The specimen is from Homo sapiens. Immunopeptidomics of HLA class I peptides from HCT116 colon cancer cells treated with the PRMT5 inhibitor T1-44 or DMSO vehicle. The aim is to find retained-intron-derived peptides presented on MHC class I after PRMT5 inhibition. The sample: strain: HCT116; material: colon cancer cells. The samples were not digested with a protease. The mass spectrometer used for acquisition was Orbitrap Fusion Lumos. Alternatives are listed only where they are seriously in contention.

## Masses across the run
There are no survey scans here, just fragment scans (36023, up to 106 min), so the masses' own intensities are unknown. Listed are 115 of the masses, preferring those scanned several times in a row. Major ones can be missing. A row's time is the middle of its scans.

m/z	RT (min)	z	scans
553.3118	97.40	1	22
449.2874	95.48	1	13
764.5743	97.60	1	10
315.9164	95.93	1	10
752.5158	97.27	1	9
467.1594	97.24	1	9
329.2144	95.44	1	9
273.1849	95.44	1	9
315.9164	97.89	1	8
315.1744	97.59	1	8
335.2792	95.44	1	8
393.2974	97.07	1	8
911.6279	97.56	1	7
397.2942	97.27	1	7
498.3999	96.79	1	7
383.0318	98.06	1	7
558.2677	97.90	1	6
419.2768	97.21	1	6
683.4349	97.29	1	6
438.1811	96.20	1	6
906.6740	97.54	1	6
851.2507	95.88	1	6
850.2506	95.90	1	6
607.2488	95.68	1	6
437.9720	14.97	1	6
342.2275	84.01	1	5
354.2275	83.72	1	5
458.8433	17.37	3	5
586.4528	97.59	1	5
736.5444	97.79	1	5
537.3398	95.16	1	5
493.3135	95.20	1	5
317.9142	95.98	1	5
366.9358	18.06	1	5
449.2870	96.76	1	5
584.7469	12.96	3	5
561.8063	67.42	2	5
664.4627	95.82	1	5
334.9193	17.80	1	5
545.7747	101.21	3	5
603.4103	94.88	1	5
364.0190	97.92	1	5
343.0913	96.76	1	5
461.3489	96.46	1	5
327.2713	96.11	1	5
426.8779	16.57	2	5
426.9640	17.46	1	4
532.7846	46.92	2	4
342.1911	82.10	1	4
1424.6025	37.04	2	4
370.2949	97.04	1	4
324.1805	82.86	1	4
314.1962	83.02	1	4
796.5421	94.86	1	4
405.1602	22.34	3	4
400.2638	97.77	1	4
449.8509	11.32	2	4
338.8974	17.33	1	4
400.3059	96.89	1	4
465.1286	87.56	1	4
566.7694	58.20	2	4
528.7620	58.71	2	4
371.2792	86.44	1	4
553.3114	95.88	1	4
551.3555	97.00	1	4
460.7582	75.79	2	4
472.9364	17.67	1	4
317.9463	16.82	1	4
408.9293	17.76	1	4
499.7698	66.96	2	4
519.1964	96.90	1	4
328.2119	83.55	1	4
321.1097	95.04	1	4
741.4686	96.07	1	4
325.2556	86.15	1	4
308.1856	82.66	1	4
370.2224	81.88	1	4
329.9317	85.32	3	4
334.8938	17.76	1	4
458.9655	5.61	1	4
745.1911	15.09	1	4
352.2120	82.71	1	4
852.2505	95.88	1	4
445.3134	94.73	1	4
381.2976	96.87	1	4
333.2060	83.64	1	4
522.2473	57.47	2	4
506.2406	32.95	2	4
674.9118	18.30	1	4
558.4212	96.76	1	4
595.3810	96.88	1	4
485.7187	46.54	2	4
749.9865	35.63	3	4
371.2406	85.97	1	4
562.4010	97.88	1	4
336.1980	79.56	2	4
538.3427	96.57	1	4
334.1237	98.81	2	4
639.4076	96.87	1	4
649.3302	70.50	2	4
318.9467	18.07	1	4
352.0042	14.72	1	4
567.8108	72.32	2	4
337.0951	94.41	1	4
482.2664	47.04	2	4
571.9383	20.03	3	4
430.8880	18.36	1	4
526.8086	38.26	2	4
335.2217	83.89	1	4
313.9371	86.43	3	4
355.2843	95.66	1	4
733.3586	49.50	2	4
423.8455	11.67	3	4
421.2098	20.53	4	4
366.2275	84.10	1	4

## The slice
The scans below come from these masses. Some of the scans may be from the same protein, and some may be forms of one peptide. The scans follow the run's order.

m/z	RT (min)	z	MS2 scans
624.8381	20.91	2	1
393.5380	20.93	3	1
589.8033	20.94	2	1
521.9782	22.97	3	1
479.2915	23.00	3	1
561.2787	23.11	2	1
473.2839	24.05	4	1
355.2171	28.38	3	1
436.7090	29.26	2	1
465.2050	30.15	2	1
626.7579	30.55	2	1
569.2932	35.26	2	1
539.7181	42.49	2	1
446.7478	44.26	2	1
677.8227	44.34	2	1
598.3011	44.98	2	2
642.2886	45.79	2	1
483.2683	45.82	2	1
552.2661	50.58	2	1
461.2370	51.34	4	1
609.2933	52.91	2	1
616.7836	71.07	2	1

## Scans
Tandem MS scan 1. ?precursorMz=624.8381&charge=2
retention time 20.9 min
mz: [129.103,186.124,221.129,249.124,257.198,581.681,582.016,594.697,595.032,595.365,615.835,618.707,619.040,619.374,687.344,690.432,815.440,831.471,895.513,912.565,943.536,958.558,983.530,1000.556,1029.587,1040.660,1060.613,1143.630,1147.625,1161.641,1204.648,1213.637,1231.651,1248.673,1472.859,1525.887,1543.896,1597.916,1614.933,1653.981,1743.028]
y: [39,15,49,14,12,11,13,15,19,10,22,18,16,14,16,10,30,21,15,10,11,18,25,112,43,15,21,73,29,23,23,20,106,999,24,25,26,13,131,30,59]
Ion assignments: y7 = 687.344, y8 = 815.440, y9 = 943.536, y10 = 1000.556, y11 = 1147.625, b2 = 249.124, b6 = 690.432, b9 = 958.558, b10 = 1029.587, b11 = 1143.630, y10-NH3 = 983.530, a2 = 221.129, precursor-H2O++ = 615.835, precursor = 1248.673
Suggested sequence: TFGKKKGPNANS
Match confidence: 99%
From: Ubiquitin-like FUBI-ribosomal protein eS30 fusion protein (FAU, P62861)

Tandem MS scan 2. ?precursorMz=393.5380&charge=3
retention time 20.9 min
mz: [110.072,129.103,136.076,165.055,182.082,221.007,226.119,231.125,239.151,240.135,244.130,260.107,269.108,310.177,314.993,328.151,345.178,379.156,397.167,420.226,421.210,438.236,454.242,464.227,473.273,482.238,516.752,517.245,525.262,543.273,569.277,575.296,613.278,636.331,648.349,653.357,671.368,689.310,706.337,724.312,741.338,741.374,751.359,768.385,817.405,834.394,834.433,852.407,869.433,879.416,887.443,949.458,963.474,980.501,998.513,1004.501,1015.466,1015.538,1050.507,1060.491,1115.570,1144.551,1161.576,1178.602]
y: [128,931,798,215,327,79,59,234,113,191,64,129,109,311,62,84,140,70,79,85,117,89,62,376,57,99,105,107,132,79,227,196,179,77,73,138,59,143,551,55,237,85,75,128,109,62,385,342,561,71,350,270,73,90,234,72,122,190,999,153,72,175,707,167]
Ion assignments: y1 = 182.082, y2 = 310.177, y3 = 438.236, y4 = 569.277, y5 = 706.337, y6 = 834.433, y7 = 949.458, y8 = 1050.507, b3 = 345.178, b4 = 473.273, b6 = 741.374, b7 = 869.433, y3-H2O = 420.226, y3-NH3 = 421.210, y5-NH3 = 689.310, y6-NH3 = 817.405, y8-H2O++ = 516.752, y8-NH3++ = 517.245, b3-NH3 = 328.151, b7-NH3 = 852.407, b8-NH3 = 980.501, precursor = 1178.602, internal DK = 244.130, internal MQ = 260.107, internal HM = 269.108, internal HMQ = 397.167, internal TDKH = 482.238, internal KHMQ = 525.262, immonium H = 110.072, immonium Y = 136.076
Suggested sequence: KTDKHMQKY
Match confidence: 99%
From: Zinc finger homeobox protein 4 (ZFHX4, Q86UP3)

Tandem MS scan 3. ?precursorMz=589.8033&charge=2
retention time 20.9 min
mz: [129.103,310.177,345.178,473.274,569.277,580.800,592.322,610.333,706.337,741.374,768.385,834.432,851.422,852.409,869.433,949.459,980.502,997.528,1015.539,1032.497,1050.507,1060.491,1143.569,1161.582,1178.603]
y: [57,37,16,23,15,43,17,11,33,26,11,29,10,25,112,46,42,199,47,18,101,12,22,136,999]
The same neutral mass as scan 2, in a different charge state and at about the same time. The peaks in common include that scan's b6, b7, y2, y4, y5, y6, y7 and y8.
Ion assignments: y2 = 310.177, y4 = 569.277, y5 = 706.337, y6 = 834.432, y7 = 949.459, y8 = 1050.507, b3 = 345.178, b4 = 473.274, b5 = 610.333, b6 = 741.374, b7 = 869.433, b8 = 997.528, y8-H2O = 1032.497, b5-H2O = 592.322, b7-H2O = 851.422, b7-NH3 = 852.409, b8-NH3 = 980.502, precursor-H2O++ = 580.800, precursor = 1178.603
Suggested sequence: KTDKHMQKY
Match confidence: 99%
From: Zinc finger homeobox protein 4 (ZFHX4, Q86UP3)

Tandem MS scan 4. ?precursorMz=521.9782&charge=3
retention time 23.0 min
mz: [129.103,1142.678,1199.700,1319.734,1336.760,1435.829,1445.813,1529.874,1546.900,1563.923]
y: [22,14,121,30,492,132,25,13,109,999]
Ion assignments: y11 = 1142.678, y12 = 1199.700, y13 = 1336.760, y14 = 1435.829, y13-NH3 = 1319.734, precursor = 1563.923
Suggested sequence: KVHGSLARAGKVRGQ
Match confidence: 90%
From: Ubiquitin-like FUBI-ribosomal protein eS30 fusion protein (FAU, P62861)

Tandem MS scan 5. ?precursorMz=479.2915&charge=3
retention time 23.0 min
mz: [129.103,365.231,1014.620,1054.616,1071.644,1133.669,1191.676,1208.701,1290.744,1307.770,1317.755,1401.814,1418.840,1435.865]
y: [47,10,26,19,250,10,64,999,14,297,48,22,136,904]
Relative to scan 4, this peptide measures about 128.06 Da lighter. Shifted by that mass: scan 4's y11 to 1014.620 (y10 here), y12 to 1071.644 (y11 here), y13 to 1208.701 (y12 here), y14 to 1307.770 (y13 here).
Ion assignments: y10 = 1014.620, y11 = 1071.644, y12 = 1208.701, y13 = 1307.770, b3 = 365.231, y11-NH3 = 1054.616, y12-NH3 = 1191.676, y13-NH3 = 1290.744, precursor = 1435.865
Suggested sequence: KVHGSLARAGKVRG
Match confidence: 90%
From: Ubiquitin-like FUBI-ribosomal protein eS30 fusion protein (FAU, P62861)

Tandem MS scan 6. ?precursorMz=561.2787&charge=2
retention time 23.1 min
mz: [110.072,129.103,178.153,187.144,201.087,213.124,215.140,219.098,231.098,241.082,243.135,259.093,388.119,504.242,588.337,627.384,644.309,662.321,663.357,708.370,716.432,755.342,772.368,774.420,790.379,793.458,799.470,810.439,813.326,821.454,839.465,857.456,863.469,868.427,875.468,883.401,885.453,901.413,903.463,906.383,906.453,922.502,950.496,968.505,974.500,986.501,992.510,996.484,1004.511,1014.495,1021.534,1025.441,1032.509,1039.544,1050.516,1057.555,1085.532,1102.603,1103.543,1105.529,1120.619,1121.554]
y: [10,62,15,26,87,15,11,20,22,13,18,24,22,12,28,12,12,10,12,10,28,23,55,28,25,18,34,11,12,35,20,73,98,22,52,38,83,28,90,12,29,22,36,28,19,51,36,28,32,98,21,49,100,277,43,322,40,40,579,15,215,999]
Ion assignments: y2 = 219.098, y5 = 588.337, y6 = 716.432, y7 = 863.469, y8 = 992.510, b2 = 259.093, b5 = 662.321, b6 = 790.379, b7 = 903.463, b8 = 1032.509, y2-H2O = 201.087, y7-CH4SO = 799.470, y8-H2O = 974.500, b2-H2O = 241.082, b3-H2O = 388.119, b5-H2O = 644.309, b6-H2O = 772.368, b7-CH4SO = 839.465, b7-H2O = 885.453, b8-CH4SO = 968.505, b8-H2O = 1014.495, a2 = 231.098, a7 = 875.468, a8 = 1004.511, precursor = 1121.554
Suggested sequence: EEM[+15.9949]KKQIEA
Match confidence: 99%
From: Copper-transporting ATPase 1 (ATP7A, Q04656)

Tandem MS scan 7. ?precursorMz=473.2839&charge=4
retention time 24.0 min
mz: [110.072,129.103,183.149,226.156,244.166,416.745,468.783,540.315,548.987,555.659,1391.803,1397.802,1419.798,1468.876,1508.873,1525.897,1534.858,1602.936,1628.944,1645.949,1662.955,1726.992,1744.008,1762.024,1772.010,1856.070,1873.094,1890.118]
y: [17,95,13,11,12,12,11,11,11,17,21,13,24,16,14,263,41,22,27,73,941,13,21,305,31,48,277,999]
Against scan 4, this peptide measures about 326.19 Da heavier. Moved by the same mass: scan 4's y11 to 1468.876 (y14 here), y12 to 1525.897 (y15 here), y13 to 1662.955 (y16 here), y14 to 1762.024 (y17 here).
Ion assignments: y2 = 244.166, y14 = 1468.876, y15 = 1525.897, y16 = 1662.955, y17 = 1762.024, b17 = 1744.008, y1-H2O = 129.103, y2-H2O = 226.156, y15-NH3 = 1508.873, b8-NH3++ = 416.745, b16-H2O = 1628.944, b17-NH3 = 1726.992, precursor-H2O++++ = 468.783, precursor = 1890.118, immonium H = 110.072
Suggested sequence: KVHGSLARAGKVRGQTPK
Match confidence: 90%
From: Ubiquitin-like FUBI-ribosomal protein eS30 fusion protein (FAU, P62861)

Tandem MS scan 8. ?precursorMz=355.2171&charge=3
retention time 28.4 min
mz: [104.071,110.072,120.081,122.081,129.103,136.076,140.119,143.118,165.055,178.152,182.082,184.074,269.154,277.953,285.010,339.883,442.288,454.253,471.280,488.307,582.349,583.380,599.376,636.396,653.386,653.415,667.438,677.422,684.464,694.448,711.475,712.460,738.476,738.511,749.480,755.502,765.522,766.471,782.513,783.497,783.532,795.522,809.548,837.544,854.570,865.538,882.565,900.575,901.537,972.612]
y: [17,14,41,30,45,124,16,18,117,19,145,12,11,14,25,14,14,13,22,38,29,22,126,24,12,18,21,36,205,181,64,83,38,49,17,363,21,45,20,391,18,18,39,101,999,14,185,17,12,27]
Ion assignments: y1 = 182.082, b4 = 471.280, b5 = 599.376, b6 = 712.460, b7 = 783.497, b8 = 882.565, b4-NH3 = 454.253, b5-NH3 = 582.349, b6-H2O = 694.448, b7-NH3 = 766.471, b8-NH3 = 865.538, a6 = 684.464, a7 = 755.502, a8 = 854.570, immonium Y = 136.076
Suggested sequence: RRSAKIAVY
Match confidence: 99%
From: Zinc finger protein 512 (ZNF512, Q96ME7)

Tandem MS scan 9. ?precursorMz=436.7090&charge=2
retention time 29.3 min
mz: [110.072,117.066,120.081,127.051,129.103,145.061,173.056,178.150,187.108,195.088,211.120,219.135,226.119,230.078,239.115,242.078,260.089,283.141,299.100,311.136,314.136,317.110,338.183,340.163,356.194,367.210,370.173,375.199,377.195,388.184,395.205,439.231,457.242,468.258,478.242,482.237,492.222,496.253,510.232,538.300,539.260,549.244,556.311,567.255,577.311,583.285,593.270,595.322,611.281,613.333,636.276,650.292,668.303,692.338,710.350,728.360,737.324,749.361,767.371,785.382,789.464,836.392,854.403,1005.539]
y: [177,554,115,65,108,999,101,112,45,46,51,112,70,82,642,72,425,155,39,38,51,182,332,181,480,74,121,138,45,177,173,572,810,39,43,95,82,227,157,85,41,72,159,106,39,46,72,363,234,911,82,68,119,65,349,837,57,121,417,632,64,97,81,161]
Ion assignments: y2 = 219.135, y3 = 356.194, y4 = 457.242, y5 = 556.311, y6 = 613.333, y7 = 728.360, y8 = 785.382, b2 = 145.061, b3 = 260.089, b4 = 317.110, y3-H2O = 338.183, y4-H2O = 439.231, y5-H2O = 538.300, y6-H2O = 595.322, y7-H2O = 710.350, y8-H2O = 767.371, b2-H2O = 127.051, b3-H2O = 242.078, b4-H2O = 299.100, b7-H2O = 636.276, b8-H2O = 737.324, a2 = 117.066, internal GD = 173.056, internal TH-CO = 211.120, internal GDG = 230.078, internal TH = 239.115, internal THT = 340.163, internal GVTH = 395.205, immonium H = 110.072
Suggested sequence: SGDGVTHTV
Match confidence: 99%
From: Actin, cytoplasmic 1 (ACTB, P60709) (or a close relative)

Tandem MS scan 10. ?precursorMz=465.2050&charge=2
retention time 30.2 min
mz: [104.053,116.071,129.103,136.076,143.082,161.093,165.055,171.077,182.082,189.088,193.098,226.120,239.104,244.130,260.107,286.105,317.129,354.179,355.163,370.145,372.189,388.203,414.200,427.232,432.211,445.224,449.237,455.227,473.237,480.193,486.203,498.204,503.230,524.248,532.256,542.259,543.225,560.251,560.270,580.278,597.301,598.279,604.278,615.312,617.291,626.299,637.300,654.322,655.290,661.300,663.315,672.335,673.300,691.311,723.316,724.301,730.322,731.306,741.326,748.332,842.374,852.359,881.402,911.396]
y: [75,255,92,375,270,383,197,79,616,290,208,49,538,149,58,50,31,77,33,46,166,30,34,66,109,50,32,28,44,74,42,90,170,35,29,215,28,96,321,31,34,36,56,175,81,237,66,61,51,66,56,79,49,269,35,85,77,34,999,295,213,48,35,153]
Ion assignments: y1 = 182.082, y2 = 239.104, y3 = 370.145, y4 = 498.204, y5 = 626.299, y6 = 741.326, y7 = 842.374, b2 = 189.088, b4 = 432.211, b5 = 560.270, b6 = 691.311, b7 = 748.332, y4-H2O = 480.193, y6-H2O = 723.316, y6-NH3 = 724.301, b2-H2O = 171.077, b3-H2O = 286.105, b4-H2O = 414.200, b5-H2O = 542.259, b6-H2O = 673.300, b7-H2O = 730.322, b7-NH3 = 731.306, a2 = 161.093, a6 = 663.315, internal DK = 244.130, internal QM = 260.107, internal QMG = 317.129, internal DKQ = 372.189, internal KQM = 388.203, internal KQMG = 445.224, internal TDKQ = 473.237, internal DKQM = 503.230, immonium M = 104.053, immonium Y = 136.076
Suggested sequence: STDKQMGY
Match confidence: 99%
From: Eukaryotic translation initiation factor 3 subunit I (EIF3I, Q13347)

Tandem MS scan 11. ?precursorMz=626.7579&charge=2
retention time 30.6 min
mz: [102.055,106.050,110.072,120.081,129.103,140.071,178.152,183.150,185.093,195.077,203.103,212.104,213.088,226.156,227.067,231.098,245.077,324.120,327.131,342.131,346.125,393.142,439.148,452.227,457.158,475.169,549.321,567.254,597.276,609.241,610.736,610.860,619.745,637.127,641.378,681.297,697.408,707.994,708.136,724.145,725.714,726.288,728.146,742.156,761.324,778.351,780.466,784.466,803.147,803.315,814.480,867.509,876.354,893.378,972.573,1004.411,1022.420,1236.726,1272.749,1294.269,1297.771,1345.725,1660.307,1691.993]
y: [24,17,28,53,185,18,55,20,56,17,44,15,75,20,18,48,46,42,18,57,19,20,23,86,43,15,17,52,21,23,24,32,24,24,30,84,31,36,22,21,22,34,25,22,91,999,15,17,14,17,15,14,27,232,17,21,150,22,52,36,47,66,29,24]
Ion assignments: y3 = 452.227, y4 = 567.254, y5 = 681.297, y6 = 778.351, y7 = 893.378, y8 = 1022.420, b2 = 231.098, b4 = 475.169, y6-NH3 = 761.324, y7-NH3 = 876.354, y8-H2O = 1004.411, b2-H2O = 213.088, b3-H2O = 342.131, b4-H2O = 457.158, a1 = 102.055, a2 = 203.103, internal PN = 212.104, internal ED-H2O = 227.067, internal ED = 245.077, internal DPN = 327.131, internal TED = 346.125, internal PNDNR = 597.276
Suggested sequence: ETEDPNDNRY
Match confidence: 99%
From: Sodium/potassium-transporting ATPase subunit alpha-3 (ATP1A3, P13637)

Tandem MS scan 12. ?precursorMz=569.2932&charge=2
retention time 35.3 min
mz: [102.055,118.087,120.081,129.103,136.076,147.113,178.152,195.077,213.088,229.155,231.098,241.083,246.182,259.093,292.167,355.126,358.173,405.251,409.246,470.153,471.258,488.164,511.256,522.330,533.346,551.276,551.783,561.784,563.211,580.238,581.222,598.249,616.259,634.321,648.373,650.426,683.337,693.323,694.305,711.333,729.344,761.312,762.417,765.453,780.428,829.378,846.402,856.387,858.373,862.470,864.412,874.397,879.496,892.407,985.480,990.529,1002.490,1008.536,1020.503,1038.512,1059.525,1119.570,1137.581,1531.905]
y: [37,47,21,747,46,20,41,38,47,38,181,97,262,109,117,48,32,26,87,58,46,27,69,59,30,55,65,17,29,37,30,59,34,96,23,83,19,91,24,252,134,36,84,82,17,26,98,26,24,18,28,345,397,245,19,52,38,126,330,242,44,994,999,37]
Ion assignments: y1 = 118.087, y2 = 246.182, y3 = 409.246, y4 = 522.330, y5 = 650.426, y6 = 765.453, y7 = 879.496, y8 = 1008.536, b2 = 259.093, b4 = 488.164, b5 = 616.259, b6 = 729.344, b7 = 892.407, b8 = 1020.503, y2-NH3 = 229.155, y7-NH3 = 862.470, y8-H2O = 990.529, b2-H2O = 241.083, b3-H2O = 355.126, b4-H2O = 470.153, b5-H2O = 598.249, b6-H2O = 711.333, b7-H2O = 874.397, b8-H2O = 1002.490, a1 = 102.055, a2 = 231.098, a7 = 864.412, precursor = 1137.581, internal YK = 292.167, internal NDK = 358.173, internal KLY = 405.251, internal NDKL = 471.258, internal KLYK = 533.346, immonium Y = 136.076
Suggested sequence: EENDKLYKV
Match confidence: 99%
From: Nesprin-2 (SYNE2, Q8WXH0)

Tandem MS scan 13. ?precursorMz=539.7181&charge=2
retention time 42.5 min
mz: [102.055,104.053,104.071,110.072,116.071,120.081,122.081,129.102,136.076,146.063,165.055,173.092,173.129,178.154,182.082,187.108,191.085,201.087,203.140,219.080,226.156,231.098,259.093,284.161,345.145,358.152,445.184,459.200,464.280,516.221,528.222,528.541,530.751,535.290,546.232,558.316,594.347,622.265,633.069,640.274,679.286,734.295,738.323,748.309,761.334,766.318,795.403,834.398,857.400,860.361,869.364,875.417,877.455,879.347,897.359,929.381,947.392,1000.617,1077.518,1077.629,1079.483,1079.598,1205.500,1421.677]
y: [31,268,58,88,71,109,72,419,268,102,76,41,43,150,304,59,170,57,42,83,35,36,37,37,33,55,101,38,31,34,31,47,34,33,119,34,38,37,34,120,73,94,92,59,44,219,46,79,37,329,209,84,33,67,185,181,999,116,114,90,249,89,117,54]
Ion assignments: y1 = 182.082, y2 = 345.145, y5 = 640.274, y7 = 860.361, y8 = 947.392, b2 = 219.080, b7 = 734.295, b8 = 897.359, y5-H2O = 622.265, y8-H2O = 929.381, b8-H2O = 879.347, a2 = 191.085, a8 = 869.364, internal GYH = 358.152, internal SGYH = 445.184, internal GYHT = 459.200, immonium M = 104.053, immonium H = 110.072, immonium Y = 136.076
Suggested sequence: MSGYHTGYY
Match confidence: 99%
From: Survival motor neuron protein (SMN1, Q16637)

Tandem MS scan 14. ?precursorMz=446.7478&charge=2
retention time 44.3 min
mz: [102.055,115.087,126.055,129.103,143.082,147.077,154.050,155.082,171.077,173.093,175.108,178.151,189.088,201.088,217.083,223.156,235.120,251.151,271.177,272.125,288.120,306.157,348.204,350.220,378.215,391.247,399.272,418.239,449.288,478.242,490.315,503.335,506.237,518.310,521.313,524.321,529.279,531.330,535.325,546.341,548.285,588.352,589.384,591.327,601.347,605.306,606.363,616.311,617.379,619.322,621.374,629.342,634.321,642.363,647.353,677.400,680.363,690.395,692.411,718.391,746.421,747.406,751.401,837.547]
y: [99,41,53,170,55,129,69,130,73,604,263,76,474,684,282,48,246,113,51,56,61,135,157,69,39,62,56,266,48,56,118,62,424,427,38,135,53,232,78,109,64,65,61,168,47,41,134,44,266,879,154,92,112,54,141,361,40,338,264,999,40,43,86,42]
Ion assignments: y2 = 175.108, y5 = 524.321, y6 = 621.374, y7 = 692.411, b2 = 201.088, b3 = 272.125, b5 = 506.237, b6 = 619.322, b7 = 718.391, a2 = 173.093, a5 = 478.242, a6 = 591.327, a7 = 690.395, internal HI-CO = 223.156, internal PH = 235.120, internal HI = 251.151, internal APH = 306.157, internal PHI = 348.204, internal HIV = 350.220, internal HIVV = 449.288, internal PHIVV = 546.341, immonium E = 102.055
Suggested sequence: AEAPHIVVG
Match confidence: 99%
From: Eukaryotic initiation factor 4A-II (EIF4A2, Q14240)

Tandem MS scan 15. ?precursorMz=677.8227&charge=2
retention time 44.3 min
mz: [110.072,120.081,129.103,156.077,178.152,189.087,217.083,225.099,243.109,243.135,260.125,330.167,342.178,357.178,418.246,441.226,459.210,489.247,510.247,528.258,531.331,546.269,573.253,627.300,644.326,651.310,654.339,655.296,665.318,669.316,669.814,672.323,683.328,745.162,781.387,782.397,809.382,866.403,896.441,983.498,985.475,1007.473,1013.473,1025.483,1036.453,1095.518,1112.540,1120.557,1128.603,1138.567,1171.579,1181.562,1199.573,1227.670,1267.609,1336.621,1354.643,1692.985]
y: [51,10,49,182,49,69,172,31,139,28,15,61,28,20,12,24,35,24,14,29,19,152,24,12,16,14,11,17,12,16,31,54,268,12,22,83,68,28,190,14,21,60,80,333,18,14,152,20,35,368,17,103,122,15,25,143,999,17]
Ion assignments: y1 = 156.077, y2 = 243.109, y3 = 342.178, y4 = 489.247, y5 = 546.269, y6 = 683.328, y7 = 782.397, y8 = 896.441, y9 = 1025.483, y10 = 1138.567, y11 = 1267.609, b2 = 217.083, b3 = 330.167, b4 = 459.210, b5 = 573.253, b6 = 672.323, b7 = 809.382, b8 = 866.403, b9 = 1013.473, b10 = 1112.540, b11 = 1199.573, y2-H2O = 225.099, y5-H2O = 528.258, y6-H2O = 665.318, y9-H2O = 1007.473, y10-H2O = 1120.557, b6-NH3 = 655.296, b10-NH3 = 1095.518, b11-H2O = 1181.562, a2 = 189.087, a6 = 644.326, a7 = 781.387, a9 = 985.475, a11 = 1171.579, precursor-NH3++ = 669.316, precursor = 1354.643, internal EI = 243.135, internal IEN = 357.178, internal VHGF = 441.226, immonium H = 110.072, immonium F = 120.081
Suggested sequence: SEIENVHGFVSH
Match confidence: 99%
From: Disks large homolog 1 (DLG1, Q12959)

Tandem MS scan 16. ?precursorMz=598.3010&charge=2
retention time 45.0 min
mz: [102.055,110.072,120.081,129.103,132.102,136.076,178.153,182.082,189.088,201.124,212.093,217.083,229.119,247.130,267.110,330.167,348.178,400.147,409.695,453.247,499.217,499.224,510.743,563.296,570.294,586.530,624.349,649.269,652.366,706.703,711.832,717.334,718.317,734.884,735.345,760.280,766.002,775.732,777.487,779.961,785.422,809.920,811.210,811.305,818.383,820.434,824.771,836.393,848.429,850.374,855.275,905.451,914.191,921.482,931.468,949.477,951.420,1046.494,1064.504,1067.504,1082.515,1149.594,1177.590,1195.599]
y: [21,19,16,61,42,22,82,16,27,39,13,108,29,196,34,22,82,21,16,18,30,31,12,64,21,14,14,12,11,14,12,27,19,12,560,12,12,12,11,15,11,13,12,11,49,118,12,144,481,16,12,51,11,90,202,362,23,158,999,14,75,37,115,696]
Ion assignments: y1 = 132.102, y2 = 247.130, y3 = 348.178, y9 = 1067.504, b4 = 563.296, b6 = 735.345, b7 = 848.429, b8 = 949.477, b9 = 1064.504, y2-H2O = 229.119, y3-H2O = 330.167, b6-H2O = 717.334, b6-NH3 = 718.317, b8-H2O = 931.468, b9-H2O = 1046.494, a7 = 820.434, a8 = 921.482, precursor = 1195.599, internal TD-CO = 189.088, internal TD = 217.083, immonium Y = 136.076
Suggested sequence: KRYDGDITDL
Match confidence: 99%
From: Ubiquitin-protein ligase E3B (UBE3B, Q7Z3V4)

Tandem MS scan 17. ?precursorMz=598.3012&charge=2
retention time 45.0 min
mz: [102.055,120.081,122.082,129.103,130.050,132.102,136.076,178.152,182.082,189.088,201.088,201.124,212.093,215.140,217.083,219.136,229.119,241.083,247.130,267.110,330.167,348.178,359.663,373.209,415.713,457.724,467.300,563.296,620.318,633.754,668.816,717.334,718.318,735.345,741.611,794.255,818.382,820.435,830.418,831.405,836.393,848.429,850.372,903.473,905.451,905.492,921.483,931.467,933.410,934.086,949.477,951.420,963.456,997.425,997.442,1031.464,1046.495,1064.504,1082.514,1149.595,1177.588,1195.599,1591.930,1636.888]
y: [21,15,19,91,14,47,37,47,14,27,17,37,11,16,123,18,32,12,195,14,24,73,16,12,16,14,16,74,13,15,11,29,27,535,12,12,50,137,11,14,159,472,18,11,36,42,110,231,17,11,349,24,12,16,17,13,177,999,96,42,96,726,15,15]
Same precursor as scan 16 and at about the same time. The peaks in common include scan 16's b4, b6, b7, b8, b9, y1, y2 and y3.
Ion assignments: y1 = 132.102, y2 = 247.130, y3 = 348.178, b4 = 563.296, b5 = 620.318, b6 = 735.345, b7 = 848.429, b8 = 949.477, b9 = 1064.504, y2-H2O = 229.119, y3-H2O = 330.167, b6-H2O = 717.334, b6-NH3 = 718.318, b6-NH3++ = 359.663, b7-H2O = 830.418, b7-NH3 = 831.405, b7-H2O++ = 415.713, b8-H2O = 931.467, b9-H2O = 1046.495, a7 = 820.435, a8 = 921.483, precursor = 1195.599, internal TD-CO = 189.088, internal IT = 215.140, internal TD = 217.083, immonium Y = 136.076
Suggested sequence: KRYDGDITDL
Match confidence: 99%
From: Ubiquitin-protein ligase E3B (UBE3B, Q7Z3V4)

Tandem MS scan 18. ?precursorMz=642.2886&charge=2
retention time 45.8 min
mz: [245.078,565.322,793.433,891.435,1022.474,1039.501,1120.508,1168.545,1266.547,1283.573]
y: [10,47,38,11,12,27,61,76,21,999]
Ion assignments: y4 = 565.322, y6 = 793.433, y8 = 1039.501, y9 = 1168.545, b2 = 245.078, y7-NH3 = 891.435, y8-NH3 = 1022.474, precursor = 1283.573
Suggested sequence: DEMDLDRRAY
Match confidence: 90%
From: Adenine DNA glycosylase (MUTYH, Q9UIF7)

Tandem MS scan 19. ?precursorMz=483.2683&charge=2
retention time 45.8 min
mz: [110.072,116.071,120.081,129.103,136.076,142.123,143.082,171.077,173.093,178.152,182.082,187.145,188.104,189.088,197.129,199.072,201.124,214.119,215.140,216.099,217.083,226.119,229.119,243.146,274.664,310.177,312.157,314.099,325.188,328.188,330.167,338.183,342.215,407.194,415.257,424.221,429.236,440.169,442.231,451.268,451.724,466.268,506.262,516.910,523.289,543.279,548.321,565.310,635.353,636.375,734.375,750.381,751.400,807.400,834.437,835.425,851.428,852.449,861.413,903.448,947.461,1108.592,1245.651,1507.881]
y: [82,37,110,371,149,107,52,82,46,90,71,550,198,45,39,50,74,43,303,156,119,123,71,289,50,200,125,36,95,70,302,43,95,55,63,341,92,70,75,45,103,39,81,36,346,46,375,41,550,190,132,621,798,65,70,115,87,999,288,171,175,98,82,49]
Ion assignments: y1 = 182.082, y2 = 310.177, y3 = 424.221, y4 = 523.289, y5 = 636.375, y6 = 751.400, y7 = 852.449, b2 = 215.140, b3 = 330.167, y3-NH3 = 407.194, y4-NH3 = 506.262, y6-NH3 = 734.375, y7-H2O = 834.437, y7-NH3 = 835.425, b2-H2O = 197.129, b3-H2O = 312.157, a2 = 187.145, internal TD-CO = 189.088, internal TD-H2O = 199.072, internal DI-CO = 201.124, internal VN = 214.119, internal TD = 217.083, internal DI = 229.119, internal NK = 243.146, internal DIV = 328.188, internal VNK = 342.215, internal TDIV = 429.236, internal DIVN = 442.231, immonium Y = 136.076
Suggested sequence: ITDIVNKY
Match confidence: 99%
From: Ral GTPase-activating protein subunit beta (RALGAPB, Q86X10)
Likely interfering peptide: NTDSPLRY [z=2] - b2 = 216.099, y2 = 338.183, y3 = 451.268, y4 = 548.321, y5 = 635.353, y6 = 750.381, y7 = 851.428

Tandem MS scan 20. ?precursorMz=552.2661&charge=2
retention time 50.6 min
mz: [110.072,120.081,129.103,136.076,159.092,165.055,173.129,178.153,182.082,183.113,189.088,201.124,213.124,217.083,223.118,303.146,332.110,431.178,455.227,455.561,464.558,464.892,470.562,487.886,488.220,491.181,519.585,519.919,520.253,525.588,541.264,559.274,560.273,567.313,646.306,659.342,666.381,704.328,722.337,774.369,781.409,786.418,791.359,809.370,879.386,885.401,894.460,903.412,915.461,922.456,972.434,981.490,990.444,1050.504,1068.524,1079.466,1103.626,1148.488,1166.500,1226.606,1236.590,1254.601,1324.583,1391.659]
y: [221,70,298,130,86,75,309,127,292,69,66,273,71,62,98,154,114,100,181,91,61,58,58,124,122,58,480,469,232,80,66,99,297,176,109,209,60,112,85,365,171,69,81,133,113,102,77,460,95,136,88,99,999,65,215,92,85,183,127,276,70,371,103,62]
Ion assignments: y1 = 182.082, y4 = 560.273, y5 = 659.342, y6 = 774.369, y7 = 903.412, y8 = 990.444, b2 = 201.124, b8 = 922.456, y7-H2O = 885.401, y8-H2O = 972.434, b2-H2O = 183.113, a2 = 173.129, a8 = 894.460, internal SED = 332.110, internal SEDV = 431.178, immonium Y = 136.076
Suggested sequence: LSEDVKSYY
Match confidence: 99%
From: Tyrosine-protein phosphatase non-receptor type 2 (PTPN2, P17706)

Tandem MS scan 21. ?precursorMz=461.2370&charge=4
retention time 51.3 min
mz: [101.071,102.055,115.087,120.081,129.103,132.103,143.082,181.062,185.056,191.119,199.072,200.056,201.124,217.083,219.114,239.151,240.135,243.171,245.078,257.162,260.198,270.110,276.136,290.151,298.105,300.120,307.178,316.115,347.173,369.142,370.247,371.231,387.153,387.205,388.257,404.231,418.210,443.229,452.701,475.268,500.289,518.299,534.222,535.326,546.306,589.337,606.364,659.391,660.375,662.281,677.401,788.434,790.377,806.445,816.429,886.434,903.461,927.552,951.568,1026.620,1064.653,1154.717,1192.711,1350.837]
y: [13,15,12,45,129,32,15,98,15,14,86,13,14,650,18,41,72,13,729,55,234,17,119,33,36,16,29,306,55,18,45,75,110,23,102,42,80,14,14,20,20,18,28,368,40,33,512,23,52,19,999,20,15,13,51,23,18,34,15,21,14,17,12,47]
Ion assignments: none
Suggested sequence: unassigned
Several fragments fit a peptide of similar m/z: DEAAFQKL [z=2] - y1 = 132.103, b2 = 245.078, y2 = 260.198, b3 = 316.115, b4 = 387.153, y3 = 388.257, b5 = 534.222, y4 = 535.326, y5 = 606.364, b6 = 662.281, y6 = 677.401, b7 = 790.377, y7 = 806.445

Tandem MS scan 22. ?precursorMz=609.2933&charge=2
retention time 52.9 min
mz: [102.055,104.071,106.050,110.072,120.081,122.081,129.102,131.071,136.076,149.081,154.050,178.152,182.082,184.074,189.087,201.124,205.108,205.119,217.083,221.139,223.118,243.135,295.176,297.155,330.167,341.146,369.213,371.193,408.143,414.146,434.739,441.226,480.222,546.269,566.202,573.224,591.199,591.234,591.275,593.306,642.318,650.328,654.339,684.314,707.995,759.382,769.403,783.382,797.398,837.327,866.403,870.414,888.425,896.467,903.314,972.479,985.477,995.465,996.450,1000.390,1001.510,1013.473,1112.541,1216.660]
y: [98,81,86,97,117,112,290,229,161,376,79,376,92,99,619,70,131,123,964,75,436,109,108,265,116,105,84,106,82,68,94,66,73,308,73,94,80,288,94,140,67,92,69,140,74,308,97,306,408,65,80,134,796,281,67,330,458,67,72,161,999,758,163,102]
Compared with scan 15, the neutral mass is about 137.06 Da lighter. The peaks in common include that scan's b2, b3, b8, b9 and b10. Shifted by that mass: that scan's y2 to 106.050 (y1 here), y3 to 205.119 (y2 here), y6 to 546.269 (y5 here), y8 to 759.382 (y7 here), y9 to 888.425 (y8 here).
Ion assignments: y1 = 106.050, y2 = 205.119, y5 = 546.269, y7 = 759.382, y8 = 888.425, y9 = 1001.510, b2 = 217.083, b3 = 330.167, b8 = 866.403, b9 = 1013.473, b10 = 1112.541, y7-H2O++ = 371.193, y8-H2O = 870.414, b9-H2O = 995.465, b9-NH3 = 996.450, a2 = 189.087, a9 = 985.477, internal EI = 243.135, internal VHGF = 441.226, internal ENVH = 480.222, immonium E = 102.055, immonium H = 110.072, immonium F = 120.081
Suggested sequence: SEIENVHGFVS
Match confidence: 99%
From: Disks large homolog 1 (DLG1, Q12959)

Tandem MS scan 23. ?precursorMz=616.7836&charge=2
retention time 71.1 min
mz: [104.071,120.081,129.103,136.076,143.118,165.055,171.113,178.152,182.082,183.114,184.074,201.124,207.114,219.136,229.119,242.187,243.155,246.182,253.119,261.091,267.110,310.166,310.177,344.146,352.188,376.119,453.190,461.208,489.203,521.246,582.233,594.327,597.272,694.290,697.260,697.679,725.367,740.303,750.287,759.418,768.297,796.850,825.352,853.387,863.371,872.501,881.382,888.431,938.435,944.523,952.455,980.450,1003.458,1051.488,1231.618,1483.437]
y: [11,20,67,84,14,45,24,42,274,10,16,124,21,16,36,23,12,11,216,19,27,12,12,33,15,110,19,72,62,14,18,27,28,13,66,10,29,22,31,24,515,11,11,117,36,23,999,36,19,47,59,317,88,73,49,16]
Ion assignments: y1 = 182.082, y2 = 253.119, y3 = 352.188, b2 = 267.110, b3 = 453.190, b4 = 582.233, b5 = 697.260, b6 = 768.297, b7 = 881.382, b8 = 980.450, b9 = 1051.488, b6-H2O = 750.287, b7-H2O = 863.371, a6 = 740.303, a7 = 853.387, a8 = 952.455, internal VA-CO = 143.118, internal VA = 171.113, immonium Y = 136.076
Suggested sequence: HEWEDALVAY
Match confidence: 99%
From: Serine/threonine-protein kinase mTOR (MTOR, P42345)

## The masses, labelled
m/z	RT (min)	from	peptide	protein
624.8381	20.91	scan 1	TFGKKKGPNANS	FAU
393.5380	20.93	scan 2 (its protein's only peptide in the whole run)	KTDKHMQKY	ZFHX4 (rests on one peptide)
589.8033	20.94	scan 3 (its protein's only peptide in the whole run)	KTDKHMQKY	ZFHX4 (rests on one peptide)
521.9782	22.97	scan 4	KVHGSLARAGKVRGQ	FAU
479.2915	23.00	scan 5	KVHGSLARAGKVRG	FAU
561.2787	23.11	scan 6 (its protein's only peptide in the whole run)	EEM[+15.9949]KKQIEA	ATP7A (rests on one peptide)
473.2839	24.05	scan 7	KVHGSLARAGKVRGQTPK	FAU
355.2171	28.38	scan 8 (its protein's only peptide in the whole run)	RRSAKIAVY	ZNF512 (rests on one peptide)
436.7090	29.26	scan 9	SGDGVTHTV	ACTB (or a close relative)
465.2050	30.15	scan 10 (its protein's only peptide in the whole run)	STDKQMGY	EIF3I (rests on one peptide)
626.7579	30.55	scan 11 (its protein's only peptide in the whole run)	ETEDPNDNRY	ATP1A3 (rests on one peptide)
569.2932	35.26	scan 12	EENDKLYKV	SYNE2
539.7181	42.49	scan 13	MSGYHTGYY	SMN1
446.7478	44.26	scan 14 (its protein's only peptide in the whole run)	AEAPHIVVG	EIF4A2 (rests on one peptide)
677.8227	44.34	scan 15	SEIENVHGFVSH	DLG1
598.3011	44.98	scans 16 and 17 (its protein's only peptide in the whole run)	KRYDGDITDL	UBE3B (rests on one peptide)
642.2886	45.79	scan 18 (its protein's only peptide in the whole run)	DEMDLDRRAY	MUTYH (rests on one peptide)
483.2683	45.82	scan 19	ITDIVNKY	RALGAPB
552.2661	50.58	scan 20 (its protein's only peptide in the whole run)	LSEDVKSYY	PTPN2 (rests on one peptide)
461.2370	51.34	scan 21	unknown	-
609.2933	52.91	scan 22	SEIENVHGFVS	DLG1
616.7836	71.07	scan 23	HEWEDALVAY	MTOR

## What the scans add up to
- Scans 1, 4, 5 and 7: 4 peptides of Ubiquitin-like FUBI-ribosomal protein eS30 fusion protein (FAU, P62861). These scans cover residues 75-92 and 122-133 of its 133 residues.
- Scans 15 and 22: 2 peptides of Disks large homolog 1 (DLG1, Q12959). These scans cover residues 143-154 of its 904 residues.